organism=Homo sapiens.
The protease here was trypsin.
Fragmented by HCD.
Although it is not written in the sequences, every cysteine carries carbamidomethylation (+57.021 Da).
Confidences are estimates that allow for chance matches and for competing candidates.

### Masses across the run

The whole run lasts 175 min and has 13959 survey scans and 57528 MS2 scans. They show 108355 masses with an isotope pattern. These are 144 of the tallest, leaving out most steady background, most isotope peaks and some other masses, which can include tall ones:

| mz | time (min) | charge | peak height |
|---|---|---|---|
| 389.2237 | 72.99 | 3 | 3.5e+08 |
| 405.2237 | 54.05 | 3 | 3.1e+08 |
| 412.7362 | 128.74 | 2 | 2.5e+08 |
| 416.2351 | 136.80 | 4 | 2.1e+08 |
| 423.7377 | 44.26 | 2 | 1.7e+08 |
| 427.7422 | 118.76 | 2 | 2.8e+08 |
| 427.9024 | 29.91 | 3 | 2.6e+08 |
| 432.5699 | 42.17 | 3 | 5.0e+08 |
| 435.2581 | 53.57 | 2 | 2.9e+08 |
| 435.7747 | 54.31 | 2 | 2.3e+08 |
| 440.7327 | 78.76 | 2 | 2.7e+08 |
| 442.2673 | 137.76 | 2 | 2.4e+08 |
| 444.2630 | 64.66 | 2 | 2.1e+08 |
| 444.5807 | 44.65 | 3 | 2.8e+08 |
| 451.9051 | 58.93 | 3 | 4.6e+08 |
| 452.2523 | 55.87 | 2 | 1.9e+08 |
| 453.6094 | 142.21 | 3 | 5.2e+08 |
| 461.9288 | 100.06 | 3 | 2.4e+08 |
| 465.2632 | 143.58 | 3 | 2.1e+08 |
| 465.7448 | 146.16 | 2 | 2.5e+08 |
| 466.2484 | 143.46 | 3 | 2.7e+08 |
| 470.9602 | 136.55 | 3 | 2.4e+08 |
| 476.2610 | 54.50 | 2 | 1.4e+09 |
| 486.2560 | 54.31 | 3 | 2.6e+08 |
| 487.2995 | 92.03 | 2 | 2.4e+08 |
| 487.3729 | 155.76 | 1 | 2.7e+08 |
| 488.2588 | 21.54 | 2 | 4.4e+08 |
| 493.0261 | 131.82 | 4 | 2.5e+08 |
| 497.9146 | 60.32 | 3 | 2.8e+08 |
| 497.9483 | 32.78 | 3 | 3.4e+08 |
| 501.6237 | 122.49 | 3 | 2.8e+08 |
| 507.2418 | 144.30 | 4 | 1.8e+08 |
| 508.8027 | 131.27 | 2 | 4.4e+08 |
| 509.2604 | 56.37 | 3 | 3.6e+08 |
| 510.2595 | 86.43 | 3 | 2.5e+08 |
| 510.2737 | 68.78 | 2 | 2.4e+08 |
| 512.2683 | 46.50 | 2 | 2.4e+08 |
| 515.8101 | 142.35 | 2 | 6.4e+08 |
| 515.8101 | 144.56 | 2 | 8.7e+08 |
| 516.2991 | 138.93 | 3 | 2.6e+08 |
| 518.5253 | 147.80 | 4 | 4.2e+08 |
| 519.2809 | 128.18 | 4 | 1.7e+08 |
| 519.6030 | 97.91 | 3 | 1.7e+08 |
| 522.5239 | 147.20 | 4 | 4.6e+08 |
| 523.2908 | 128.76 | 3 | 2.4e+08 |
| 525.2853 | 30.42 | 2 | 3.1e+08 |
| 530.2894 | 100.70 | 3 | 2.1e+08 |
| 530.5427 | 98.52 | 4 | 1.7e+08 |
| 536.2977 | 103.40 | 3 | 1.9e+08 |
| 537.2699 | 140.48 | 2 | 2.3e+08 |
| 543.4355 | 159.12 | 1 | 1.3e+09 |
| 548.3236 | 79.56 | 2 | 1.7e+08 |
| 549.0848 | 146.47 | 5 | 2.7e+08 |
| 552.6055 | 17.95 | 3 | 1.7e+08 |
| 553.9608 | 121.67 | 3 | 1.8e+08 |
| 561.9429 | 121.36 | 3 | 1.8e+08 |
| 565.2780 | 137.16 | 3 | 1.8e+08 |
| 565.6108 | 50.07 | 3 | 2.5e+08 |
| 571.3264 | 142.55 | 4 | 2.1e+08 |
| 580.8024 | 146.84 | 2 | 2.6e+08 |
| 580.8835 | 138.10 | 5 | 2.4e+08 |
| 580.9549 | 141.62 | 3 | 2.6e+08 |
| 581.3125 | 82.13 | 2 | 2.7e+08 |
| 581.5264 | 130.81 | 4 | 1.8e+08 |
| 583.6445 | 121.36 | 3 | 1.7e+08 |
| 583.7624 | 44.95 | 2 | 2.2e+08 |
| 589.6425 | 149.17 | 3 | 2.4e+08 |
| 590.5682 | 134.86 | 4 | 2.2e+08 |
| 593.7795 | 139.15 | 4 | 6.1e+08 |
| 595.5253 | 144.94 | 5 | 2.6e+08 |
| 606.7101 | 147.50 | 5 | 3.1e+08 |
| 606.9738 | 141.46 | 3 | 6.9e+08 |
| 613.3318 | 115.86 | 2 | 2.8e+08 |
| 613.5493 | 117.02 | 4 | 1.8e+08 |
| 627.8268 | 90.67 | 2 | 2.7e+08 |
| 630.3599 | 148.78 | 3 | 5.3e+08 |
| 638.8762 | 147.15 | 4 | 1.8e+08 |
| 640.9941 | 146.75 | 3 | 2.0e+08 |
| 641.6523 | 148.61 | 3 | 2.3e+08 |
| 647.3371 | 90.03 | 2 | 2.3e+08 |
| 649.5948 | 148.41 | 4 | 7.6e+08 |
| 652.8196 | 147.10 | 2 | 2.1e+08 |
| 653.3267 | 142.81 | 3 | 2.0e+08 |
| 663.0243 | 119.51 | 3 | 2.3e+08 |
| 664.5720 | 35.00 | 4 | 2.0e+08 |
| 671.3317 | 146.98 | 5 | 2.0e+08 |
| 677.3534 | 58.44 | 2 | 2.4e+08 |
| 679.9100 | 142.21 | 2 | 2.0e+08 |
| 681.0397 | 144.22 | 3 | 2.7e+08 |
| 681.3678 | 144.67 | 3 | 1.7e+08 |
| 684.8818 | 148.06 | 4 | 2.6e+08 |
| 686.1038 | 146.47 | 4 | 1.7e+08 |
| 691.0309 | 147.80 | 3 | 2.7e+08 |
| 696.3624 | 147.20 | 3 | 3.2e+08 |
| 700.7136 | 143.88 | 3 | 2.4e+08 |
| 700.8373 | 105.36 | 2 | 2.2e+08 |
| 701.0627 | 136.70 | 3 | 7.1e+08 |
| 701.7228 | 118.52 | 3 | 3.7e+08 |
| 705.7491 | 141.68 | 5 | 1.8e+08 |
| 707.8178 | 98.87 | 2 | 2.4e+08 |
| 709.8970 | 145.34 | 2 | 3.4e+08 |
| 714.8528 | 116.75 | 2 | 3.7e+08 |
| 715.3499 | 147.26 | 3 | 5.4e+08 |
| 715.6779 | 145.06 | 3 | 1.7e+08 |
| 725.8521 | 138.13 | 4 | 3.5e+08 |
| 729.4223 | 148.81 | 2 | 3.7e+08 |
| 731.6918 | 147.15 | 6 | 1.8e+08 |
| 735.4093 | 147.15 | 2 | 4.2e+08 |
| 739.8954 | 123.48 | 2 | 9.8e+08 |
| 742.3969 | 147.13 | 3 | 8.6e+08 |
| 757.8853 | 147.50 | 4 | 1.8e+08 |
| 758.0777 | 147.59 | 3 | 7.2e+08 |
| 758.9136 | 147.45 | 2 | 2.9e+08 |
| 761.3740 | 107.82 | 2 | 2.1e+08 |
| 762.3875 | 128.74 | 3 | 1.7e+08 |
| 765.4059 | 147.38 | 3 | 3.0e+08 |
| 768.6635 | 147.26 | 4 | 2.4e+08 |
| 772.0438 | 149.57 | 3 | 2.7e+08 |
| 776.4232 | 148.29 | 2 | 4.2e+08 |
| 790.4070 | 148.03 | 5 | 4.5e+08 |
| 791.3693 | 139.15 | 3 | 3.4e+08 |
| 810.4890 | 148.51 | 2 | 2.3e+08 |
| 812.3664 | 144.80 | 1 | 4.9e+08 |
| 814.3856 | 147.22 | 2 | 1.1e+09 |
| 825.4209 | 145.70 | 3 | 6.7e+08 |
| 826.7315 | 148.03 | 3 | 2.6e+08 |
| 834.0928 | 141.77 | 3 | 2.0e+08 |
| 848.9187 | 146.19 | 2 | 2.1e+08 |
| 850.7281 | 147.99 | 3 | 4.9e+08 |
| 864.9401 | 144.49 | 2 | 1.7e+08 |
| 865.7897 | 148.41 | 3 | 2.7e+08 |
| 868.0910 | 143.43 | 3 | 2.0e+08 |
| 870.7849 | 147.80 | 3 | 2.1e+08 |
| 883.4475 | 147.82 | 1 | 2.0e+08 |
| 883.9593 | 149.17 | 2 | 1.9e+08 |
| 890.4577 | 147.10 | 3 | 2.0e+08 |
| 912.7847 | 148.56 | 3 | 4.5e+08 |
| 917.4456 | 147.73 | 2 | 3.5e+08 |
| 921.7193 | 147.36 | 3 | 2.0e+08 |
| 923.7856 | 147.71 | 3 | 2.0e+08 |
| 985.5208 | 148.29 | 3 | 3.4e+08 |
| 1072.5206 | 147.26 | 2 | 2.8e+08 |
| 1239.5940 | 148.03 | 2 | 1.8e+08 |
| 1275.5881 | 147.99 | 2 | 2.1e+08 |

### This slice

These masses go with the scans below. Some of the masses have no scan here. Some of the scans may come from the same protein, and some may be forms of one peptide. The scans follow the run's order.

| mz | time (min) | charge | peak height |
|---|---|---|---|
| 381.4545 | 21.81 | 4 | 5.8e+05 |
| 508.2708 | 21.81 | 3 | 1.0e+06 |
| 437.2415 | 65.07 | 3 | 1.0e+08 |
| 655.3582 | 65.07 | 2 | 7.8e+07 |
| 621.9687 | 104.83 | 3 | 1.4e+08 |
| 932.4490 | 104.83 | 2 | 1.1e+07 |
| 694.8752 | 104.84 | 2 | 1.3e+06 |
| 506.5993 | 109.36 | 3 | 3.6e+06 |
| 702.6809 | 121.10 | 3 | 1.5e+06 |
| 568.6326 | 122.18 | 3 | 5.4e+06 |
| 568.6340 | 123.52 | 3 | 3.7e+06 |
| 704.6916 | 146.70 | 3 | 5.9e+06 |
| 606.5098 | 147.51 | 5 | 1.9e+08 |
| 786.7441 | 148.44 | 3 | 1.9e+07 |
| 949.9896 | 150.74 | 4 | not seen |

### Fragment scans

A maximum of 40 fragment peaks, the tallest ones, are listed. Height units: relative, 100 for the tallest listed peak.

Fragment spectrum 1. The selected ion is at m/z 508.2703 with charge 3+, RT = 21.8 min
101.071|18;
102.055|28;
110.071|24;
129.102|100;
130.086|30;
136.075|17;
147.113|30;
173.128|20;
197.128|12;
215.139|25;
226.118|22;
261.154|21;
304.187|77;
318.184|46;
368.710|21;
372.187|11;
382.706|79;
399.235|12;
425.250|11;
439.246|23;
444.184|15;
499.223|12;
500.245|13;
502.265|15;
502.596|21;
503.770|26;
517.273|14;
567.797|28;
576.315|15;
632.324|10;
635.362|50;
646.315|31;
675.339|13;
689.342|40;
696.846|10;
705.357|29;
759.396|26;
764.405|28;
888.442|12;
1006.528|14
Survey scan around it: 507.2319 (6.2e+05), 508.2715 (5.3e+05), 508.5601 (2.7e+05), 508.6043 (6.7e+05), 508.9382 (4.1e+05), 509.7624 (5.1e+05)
Peak labels: 147.113 (y1 +K) | 261.154 (y2 +N) | 517.273 (y4 +QQ) | 646.315 (y5 +E) | 759.396 (y6 +L) | 888.442 (y7 +E) | 705.357 (y11(2+)) | 399.235 (b3 +IER) | 635.362 (b5 +VH) | 318.184 (b5(2+)) | 764.405 (b6 +E) | 382.706 (b6(2+)) | 439.246 (b7(2+) +L) | 1006.528 (b8 +E) | 503.770 (b8(2+)) | 567.797 (b9(2+) +Q) | 129.102 (y1-H2O) | 130.086 (y1-NH3) | 372.187 (y3-NH3) | 500.245 (y4-NH3) | 632.324 (y10-NH3(2+)) | 696.846 (y11-NH3(2+)) | 215.139 (a2) | 502.265 (prec-H2O(3+)) | 502.596 (prec-NH3(3+)) | 101.071 (imm(Q)) | 102.055 (imm(E)) | 110.071 (imm(H))
Putative peptide: IERVHELEQQNK (0.99)

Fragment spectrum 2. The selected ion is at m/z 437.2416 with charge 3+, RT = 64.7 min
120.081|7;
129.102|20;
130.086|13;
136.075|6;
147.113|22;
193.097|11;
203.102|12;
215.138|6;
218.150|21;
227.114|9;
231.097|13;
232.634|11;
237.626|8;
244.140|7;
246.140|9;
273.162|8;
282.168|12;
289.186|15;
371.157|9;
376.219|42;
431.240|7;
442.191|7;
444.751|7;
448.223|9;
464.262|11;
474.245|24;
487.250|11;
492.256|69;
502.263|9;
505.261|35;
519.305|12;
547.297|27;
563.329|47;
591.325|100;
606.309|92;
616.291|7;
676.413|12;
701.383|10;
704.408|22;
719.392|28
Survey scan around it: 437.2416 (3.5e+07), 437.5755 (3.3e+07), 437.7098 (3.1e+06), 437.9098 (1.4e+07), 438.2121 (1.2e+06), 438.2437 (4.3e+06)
Peak labels: 147.113 (y1 +K) | 218.150 (y2 +A) | 289.186 (y3 +A) | 376.219 (y4 +S) | 505.261 (y5 +E) | 606.309 (y6 +T) | 719.392 (y7 +L) | 244.140 (b2 +SR) | 492.256 (b4 +FT) | 591.325 (b5 +V) | 704.408 (b6 +L) | 129.102 (y1-H2O) | 130.086 (y1-NH3) | 487.250 (y5-H2O) | 701.383 (y7-H2O) | 227.114 (b2-NH3) | 474.245 (b4-H2O) | 237.626 (b4-H2O(2+)) | 502.263 (b9-H2O(2+)) | 464.262 (a4) | 563.329 (a5) | 676.413 (a6) | 431.240 (prec-H2O(3+)) | 203.102 (int. TE-CO) | 215.138 (int. LT) | 231.097 (int. TE) | 120.081 (imm(F))
Putative peptide: SRFTVLTESAAK (0.99)

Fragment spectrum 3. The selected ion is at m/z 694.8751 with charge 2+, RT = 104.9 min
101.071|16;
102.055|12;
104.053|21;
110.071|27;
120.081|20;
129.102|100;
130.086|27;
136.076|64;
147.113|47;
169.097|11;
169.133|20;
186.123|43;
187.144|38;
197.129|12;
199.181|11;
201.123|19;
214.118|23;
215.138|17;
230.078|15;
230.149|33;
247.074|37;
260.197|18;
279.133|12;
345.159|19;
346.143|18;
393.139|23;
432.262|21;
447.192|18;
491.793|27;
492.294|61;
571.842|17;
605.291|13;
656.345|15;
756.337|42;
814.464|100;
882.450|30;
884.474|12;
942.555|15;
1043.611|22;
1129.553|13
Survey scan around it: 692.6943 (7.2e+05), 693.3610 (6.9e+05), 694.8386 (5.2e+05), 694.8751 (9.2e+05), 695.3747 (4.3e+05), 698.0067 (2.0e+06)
Peak labels: 147.113 (y1 +K) | 260.197 (y2 +L) | 814.464 (y8) | 942.555 (y9 +K) | 1043.611 (y10 +T) | 571.842 (y11(2+) +V) | 247.074 (b2 +MD) | 346.143 (b3 +V) | 447.192 (b4 +T) | 1129.553 (b11) | 129.102 (y1-H2O) | 130.086 (y1-NH3) | 104.053 (imm(M))
Putative peptide: MDVTKPDLSAALK (0.99)

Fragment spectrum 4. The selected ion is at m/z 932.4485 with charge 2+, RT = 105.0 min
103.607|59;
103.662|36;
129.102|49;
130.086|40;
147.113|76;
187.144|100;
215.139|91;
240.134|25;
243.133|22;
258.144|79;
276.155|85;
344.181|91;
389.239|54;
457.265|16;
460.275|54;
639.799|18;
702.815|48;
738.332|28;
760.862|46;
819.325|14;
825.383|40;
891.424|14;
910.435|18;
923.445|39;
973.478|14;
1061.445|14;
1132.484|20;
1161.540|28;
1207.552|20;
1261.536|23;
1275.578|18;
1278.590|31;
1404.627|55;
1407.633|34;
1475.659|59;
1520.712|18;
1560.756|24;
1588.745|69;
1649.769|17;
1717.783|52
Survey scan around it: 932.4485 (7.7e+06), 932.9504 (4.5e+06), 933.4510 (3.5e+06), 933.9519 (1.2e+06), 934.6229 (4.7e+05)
Peak labels: 147.113 (y1 +K) | 276.155 (y2 +E) | 389.239 (y3 +L) | 460.275 (y4 +A) | 891.424 (y8) | 1207.552 (y10 +CR) | 1278.590 (y11 +A) | 639.799 (y11(2+)) | 1407.633 (y12 +E) | 1520.712 (y13 +I) | 760.862 (y13(2+)) | 1649.769 (y14 +E) | 825.383 (y14(2+)) | 215.139 (b2 +TL) | 344.181 (b3 +E) | 457.265 (b4 +I) | 973.478 (b8) | 1161.540 (b10 +GM) | 1275.578 (b11 +N) | 1404.627 (b12 +E) | 702.815 (b12(2+)) | 1475.659 (b13 +A) | 738.332 (b13(2+)) | 1588.745 (b14 +L) | 1717.783 (b15 +E) | 129.102 (y1-H2O) | 130.086 (y1-NH3) | 258.144 (y2-H2O) | 187.144 (a2) | 1560.756 (a14) | 923.445 (prec-H2O(2+)) | 243.133 (int. LE)
Putative peptide: TLEIEACRGMNEALEK (0.99)

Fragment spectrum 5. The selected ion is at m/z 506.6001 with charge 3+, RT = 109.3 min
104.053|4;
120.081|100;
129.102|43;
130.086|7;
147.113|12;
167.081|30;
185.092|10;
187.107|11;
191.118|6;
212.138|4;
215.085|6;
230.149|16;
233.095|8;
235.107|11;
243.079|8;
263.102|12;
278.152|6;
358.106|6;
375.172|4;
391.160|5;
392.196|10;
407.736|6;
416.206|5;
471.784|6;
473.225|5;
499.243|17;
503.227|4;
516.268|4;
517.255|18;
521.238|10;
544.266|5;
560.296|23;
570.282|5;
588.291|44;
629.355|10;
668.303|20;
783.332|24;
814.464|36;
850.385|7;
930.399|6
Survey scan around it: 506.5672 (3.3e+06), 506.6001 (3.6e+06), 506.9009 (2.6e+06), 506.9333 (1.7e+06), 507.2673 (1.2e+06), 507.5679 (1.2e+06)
Peak labels: 147.113 (y1 +K) | 814.464 (y8) | 407.736 (y8(2+)) | 471.784 (y9(2+) +K) | 629.355 (y12(2+) +DVT) | 129.102 (y1-H2O) | 130.086 (y1-NH3) | 243.079 (b2-H2O) | 358.106 (b3-H2O) | 233.095 (a2) | 104.053 (imm(M))
Putative peptide: EMDVTKPDLSAALK (0.90)

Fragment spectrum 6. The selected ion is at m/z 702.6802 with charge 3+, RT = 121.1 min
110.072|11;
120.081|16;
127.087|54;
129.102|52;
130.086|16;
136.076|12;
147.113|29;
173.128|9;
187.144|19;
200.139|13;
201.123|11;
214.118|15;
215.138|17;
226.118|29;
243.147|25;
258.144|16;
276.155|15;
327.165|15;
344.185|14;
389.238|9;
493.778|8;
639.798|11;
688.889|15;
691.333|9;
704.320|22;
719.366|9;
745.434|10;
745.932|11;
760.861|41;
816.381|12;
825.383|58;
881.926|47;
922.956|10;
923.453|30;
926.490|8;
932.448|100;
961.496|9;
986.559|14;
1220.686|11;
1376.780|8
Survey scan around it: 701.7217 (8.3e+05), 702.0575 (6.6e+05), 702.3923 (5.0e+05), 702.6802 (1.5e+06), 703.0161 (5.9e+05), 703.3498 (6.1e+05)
Against scan 4, this peptide measures about 242.14 Da heavier. The peaks in common include scan 4's y1, y2, y3, y11(2+), y13(2+) and y14(2+).
Peak labels: 147.113 (y1 +K) | 276.155 (y2 +E) | 389.238 (y3 +L) | 639.798 (y11(2+)) | 704.320 (y12(2+) +E) | 760.861 (y13(2+) +I) | 825.383 (y14(2+) +E) | 881.926 (y15(2+) +L) | 932.448 (y16(2+) +T) | 243.147 (b2 +(carb)-AK) | 129.102 (y1-H2O) | 130.086 (y1-NH3) | 258.144 (y2-H2O) | 226.118 (b2-NH3) | 327.165 (b3-NH3) | 187.144 (int. TL-CO) | 215.138 (int. TL)
Putative peptide: (carb)-AKTLEIEACRGMNEALEK (0.80)

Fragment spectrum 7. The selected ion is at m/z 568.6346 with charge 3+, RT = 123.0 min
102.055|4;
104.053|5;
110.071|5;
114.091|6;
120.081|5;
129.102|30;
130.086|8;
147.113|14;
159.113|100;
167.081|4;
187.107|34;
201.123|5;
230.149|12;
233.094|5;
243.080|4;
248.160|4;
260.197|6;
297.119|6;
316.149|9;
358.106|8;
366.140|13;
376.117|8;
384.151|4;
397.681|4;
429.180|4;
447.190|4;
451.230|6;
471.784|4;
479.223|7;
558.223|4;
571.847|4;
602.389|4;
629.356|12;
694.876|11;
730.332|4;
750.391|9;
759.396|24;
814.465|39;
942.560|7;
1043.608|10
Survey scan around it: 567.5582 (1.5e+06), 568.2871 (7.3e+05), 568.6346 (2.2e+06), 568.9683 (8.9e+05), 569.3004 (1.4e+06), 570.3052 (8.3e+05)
Compared with scan 5, this peptide measures about 186.10 Da heavier. The peaks in common include scan 5's y1, y8, y9(2+) and y12(2+).
Peak labels: 147.113 (y1 +K) | 260.197 (y2 +L) | 602.389 (y6) | 814.465 (y8 +PD) | 942.560 (y9 +K) | 471.784 (y9(2+)) | 1043.608 (y10 +T) | 571.847 (y11(2+) +V) | 629.356 (y12(2+) +D) | 694.876 (y13(2+) +M) | 759.396 (y14(2+) +E) | 187.107 (b2 +SV) | 316.149 (b3 +E) | 447.190 (b4 +M) | 129.102 (y1-H2O) | 130.086 (y1-NH3) | 750.391 (y14-H2O(2+)) | 429.180 (b4-H2O) | 159.113 (a2) | 201.123 (int. VT) | 230.149 (int. TK) | 358.106 (int. EMD-H2O) | 376.117 (int. EMD) | 102.055 (imm(E)) | 104.053 (imm(M))
Putative peptide: SVEMDVTKPDLSAALK (0.99)

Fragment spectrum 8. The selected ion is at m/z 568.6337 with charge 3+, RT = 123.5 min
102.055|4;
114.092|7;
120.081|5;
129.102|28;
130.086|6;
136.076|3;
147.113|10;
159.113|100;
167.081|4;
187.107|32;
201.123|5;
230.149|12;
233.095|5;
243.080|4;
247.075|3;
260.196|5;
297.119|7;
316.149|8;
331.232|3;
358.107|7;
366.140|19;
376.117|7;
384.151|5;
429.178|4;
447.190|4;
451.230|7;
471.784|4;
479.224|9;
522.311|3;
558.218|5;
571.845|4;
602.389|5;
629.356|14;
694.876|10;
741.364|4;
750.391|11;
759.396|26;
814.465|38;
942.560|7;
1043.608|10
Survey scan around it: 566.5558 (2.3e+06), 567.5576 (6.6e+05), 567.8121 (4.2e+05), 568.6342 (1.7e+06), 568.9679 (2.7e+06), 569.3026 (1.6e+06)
The same precursor as scan 7. Shared peaks include scan 7's y8, y9, y9(2+), y10, y11(2+), y12(2+), y13(2+) and y14(2+).
Peak labels: 147.113 (y1 +K) | 260.196 (y2 +L) | 331.232 (y3 +A) | 602.389 (y6 +LSA) | 814.465 (y8 +PD) | 942.560 (y9 +K) | 471.784 (y9(2+)) | 1043.608 (y10 +T) | 522.311 (y10(2+)) | 571.845 (y11(2+) +V) | 629.356 (y12(2+) +D) | 694.876 (y13(2+) +M) | 759.396 (y14(2+) +E) | 187.107 (b2 +SV) | 316.149 (b3 +E) | 447.190 (b4 +M) | 129.102 (y1-H2O) | 130.086 (y1-NH3) | 750.391 (y14-H2O(2+)) | 429.178 (b4-H2O) | 159.113 (a2) | 201.123 (int. VT) | 230.149 (int. TK) | 247.075 (int. MD) | 358.107 (int. EMD-H2O) | 376.117 (int. EMD) | 102.055 (imm(E))
Putative peptide: SVEMDVTKPDLSAALK (0.99)

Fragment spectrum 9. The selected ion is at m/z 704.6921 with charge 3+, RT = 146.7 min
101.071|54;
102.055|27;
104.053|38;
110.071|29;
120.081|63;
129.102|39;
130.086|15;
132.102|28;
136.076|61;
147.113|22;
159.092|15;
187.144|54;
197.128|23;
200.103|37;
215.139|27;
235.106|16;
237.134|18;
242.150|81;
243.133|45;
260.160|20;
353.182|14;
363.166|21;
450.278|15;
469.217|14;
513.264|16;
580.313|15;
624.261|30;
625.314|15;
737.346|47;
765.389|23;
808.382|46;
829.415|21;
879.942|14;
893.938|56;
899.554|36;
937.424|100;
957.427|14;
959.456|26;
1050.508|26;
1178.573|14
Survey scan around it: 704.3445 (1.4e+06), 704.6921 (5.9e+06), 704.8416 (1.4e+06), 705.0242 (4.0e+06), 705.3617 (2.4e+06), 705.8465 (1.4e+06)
Peak labels: 132.102 (y1 +I) | 260.160 (y2 +Q) | 237.134 (b2 +VH) | 624.261 (b5 +EEE) | 737.346 (b6 +I) | 808.382 (b7 +A) | 937.424 (b8 +E) | 469.217 (b8(2+)) | 1050.508 (b9 +L) | 1178.573 (b10 +Q) | 242.150 (y2-H2O) | 243.133 (y2-NH3) | 363.166 (int. QYA) | 101.071 (imm(Q)) | 102.055 (imm(E)) | 110.071 (imm(H)) | 136.076 (imm(Y))
Putative peptide: VHEEEIAELQAQIQYAQI (0.99)

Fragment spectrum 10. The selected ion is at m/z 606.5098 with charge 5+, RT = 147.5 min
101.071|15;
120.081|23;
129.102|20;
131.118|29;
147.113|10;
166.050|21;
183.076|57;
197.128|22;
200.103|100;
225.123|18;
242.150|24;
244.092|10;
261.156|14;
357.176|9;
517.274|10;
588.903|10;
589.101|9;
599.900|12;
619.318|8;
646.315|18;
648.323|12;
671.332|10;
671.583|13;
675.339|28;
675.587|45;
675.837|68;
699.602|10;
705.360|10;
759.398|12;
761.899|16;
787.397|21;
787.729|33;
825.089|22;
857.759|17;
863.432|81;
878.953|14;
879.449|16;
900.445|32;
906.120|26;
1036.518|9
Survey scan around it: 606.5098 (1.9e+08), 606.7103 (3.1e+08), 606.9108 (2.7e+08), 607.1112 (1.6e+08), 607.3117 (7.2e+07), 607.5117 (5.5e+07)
Against scan 1, this peptide measures about 1505.72 Da heavier. Shared peaks include scan 1's y1, y2, y4, y5, y6 and y11(2+).
Peak labels: 147.113 (y1 +K) | 261.156 (y2 +N) | 517.274 (y4 +QQ) | 646.315 (y5 +E) | 759.398 (y6 +L) | 705.360 (y11(2+)) | 761.899 (y12(2+) +I) | 878.953 (y14(2+) +SF) | 787.397 (y19(3+)) | 825.089 (y20(3+) +L) | 863.432 (y21(3+) +D) | 906.120 (y22(3+) +Q) | 200.103 (b2 +AQ) | 129.102 (y1-H2O) | 183.076 (b2-NH3) | 1036.518 (b9-H2O) | 671.332 (b12-H2O(2+)) | 242.150 (int. QL) | 244.092 (int. QD) | 357.176 (int. LQD) | 101.071 (imm(Q)) | 120.081 (imm(F)) | 787.729 (y19(3+) M+1) | 879.449 (y14(2+) M+1)
Putative peptide: AQLQDLNDRFASFIERVHELEQQNK (0.99)

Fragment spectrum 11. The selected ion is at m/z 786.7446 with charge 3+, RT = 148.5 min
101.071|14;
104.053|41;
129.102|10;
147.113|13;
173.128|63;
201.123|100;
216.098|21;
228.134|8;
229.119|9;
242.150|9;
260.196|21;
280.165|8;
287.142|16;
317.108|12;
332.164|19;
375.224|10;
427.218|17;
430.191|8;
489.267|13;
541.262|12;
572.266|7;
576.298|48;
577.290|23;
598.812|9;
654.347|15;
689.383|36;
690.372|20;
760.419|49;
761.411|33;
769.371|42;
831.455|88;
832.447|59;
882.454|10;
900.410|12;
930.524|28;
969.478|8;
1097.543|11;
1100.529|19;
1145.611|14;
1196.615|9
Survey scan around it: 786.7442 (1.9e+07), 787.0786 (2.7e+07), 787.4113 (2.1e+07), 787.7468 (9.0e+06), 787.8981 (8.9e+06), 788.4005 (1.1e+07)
Peak labels: 147.113 (y1 +K) | 260.196 (y2 +L) | 375.224 (y3 +D) | 489.267 (y4 +N) | 576.298 (y5 +S) | 689.383 (y6 +I) | 760.419 (y7 +A) | 831.455 (y8 +A) | 930.524 (y9 +V) | 1145.611 (y11 +SQ) | 201.123 (b2 +SL) | 332.164 (b3 +M) | 1100.529 (b10) | 129.102 (y1-H2O) | 173.128 (a2) | 216.098 (int. SQ) | 228.134 (int. NL) | 229.119 (int. LD) | 242.150 (int. VAA) | 317.108 (int. SND) | 427.218 (int. PSLE) | 430.191 (int. ISND) | 541.262 (int. PSLEN) | 654.347 (int. PSLENL) | 101.071 (imm(Q)) | 104.053 (imm(M))
Putative peptide: SLMPSLENLDLSQVAAISNDLK (0.99)

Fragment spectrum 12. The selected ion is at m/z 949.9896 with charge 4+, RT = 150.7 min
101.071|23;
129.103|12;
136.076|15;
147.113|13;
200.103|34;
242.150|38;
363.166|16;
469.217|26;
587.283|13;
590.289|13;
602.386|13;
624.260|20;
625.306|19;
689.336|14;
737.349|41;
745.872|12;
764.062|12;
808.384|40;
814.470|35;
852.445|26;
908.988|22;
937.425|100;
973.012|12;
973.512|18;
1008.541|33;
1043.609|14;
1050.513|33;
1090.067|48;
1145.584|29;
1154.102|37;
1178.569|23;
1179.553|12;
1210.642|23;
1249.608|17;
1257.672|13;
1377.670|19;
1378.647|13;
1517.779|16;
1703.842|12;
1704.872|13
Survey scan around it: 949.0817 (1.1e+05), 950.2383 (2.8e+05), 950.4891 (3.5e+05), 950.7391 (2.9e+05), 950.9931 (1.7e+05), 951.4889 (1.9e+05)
Compared with scan 9, the neutral mass is about 1684.87 Da heavier. The peaks in common include that scan's b5, b6, b7, b8, b8(2+), b9 and b10.
Peak labels: 147.113 (y1 +K) | 602.386 (y6) | 814.470 (y8 +PD) | 1043.609 (y10 +TK) | 1517.779 (y14) | 852.445 (y16(2+) +SV) | 908.988 (y17(2+) +I) | 973.012 (y18(2+) +Q) | 1008.541 (y19(2+) +A) | 1090.067 (y20(2+) +Y) | 1154.102 (y21(2+) +Q) | 1210.642 (y22(2+) +I) | 624.260 (b5) | 737.349 (b6 +I) | 808.384 (b7 +A) | 937.425 (b8 +E) | 469.217 (b8(2+)) | 1050.513 (b9 +L) | 1178.569 (b10 +Q) | 1249.608 (b11 +A) | 625.306 (b11(2+)) | 1377.670 (b12 +Q) | 689.336 (b12(2+)) | 745.872 (b13(2+) +I) | 129.103 (y1-H2O) | 1145.584 (y21-NH3(2+)) | 200.103 (int. QA) | 242.150 (int. LQ) | 363.166 (int. QYA) | 101.071 (imm(Q)) | 136.076 (imm(Y)) | 973.512 (y18(2+) M+1)
Putative peptide: VHEEEIAELQAQIQYAQISVEMDVTKPDLSAALK (0.99)

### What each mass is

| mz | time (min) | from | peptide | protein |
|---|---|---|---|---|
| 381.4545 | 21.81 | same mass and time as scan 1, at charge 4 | IERVHELEQQNK | NEFL |
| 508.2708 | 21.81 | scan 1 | IERVHELEQQNK | NEFL |
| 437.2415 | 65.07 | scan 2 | SRFTVLTESAAK | NEFL |
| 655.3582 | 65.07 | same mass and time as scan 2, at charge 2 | SRFTVLTESAAK | NEFL |
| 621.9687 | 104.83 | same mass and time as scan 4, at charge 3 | TLEIEACRGMNEALEK | NEFL |
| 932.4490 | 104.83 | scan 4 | TLEIEACRGMNEALEK | NEFL |
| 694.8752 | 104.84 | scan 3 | MDVTKPDLSAALK | NEFL |
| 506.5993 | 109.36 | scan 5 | EMDVTKPDLSAALK | NEFL |
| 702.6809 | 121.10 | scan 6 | (carb)-AKTLEIEACRGMNEALEK (uncertain) | NEFL, if the peptide is right |
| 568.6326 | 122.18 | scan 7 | SVEMDVTKPDLSAALK | NEFL |
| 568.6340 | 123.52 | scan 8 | SVEMDVTKPDLSAALK | NEFL |
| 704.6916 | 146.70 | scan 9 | VHEEEIAELQAQIQYAQI | NEFL |
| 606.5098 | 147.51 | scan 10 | AQLQDLNDRFASFIERVHELEQQNK | NEFL |
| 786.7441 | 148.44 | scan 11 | SLMPSLENLDLSQVAAISNDLK | NEFL |
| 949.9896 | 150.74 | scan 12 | VHEEEIAELQAQIQYAQISVEMDVTKPDLSAALK | NEFL |

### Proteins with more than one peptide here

- Scans 1, 2, 3, 4, 5, 7, 8, 9, 10, 11 and 12: 10 peptides of Neurofilament light polypeptide (NEFL, P07196). These scans cover residues 63-84, 92-116, 226-259, 282-293 and 316-331 of its 543 residues. Scan 6 may belong here too.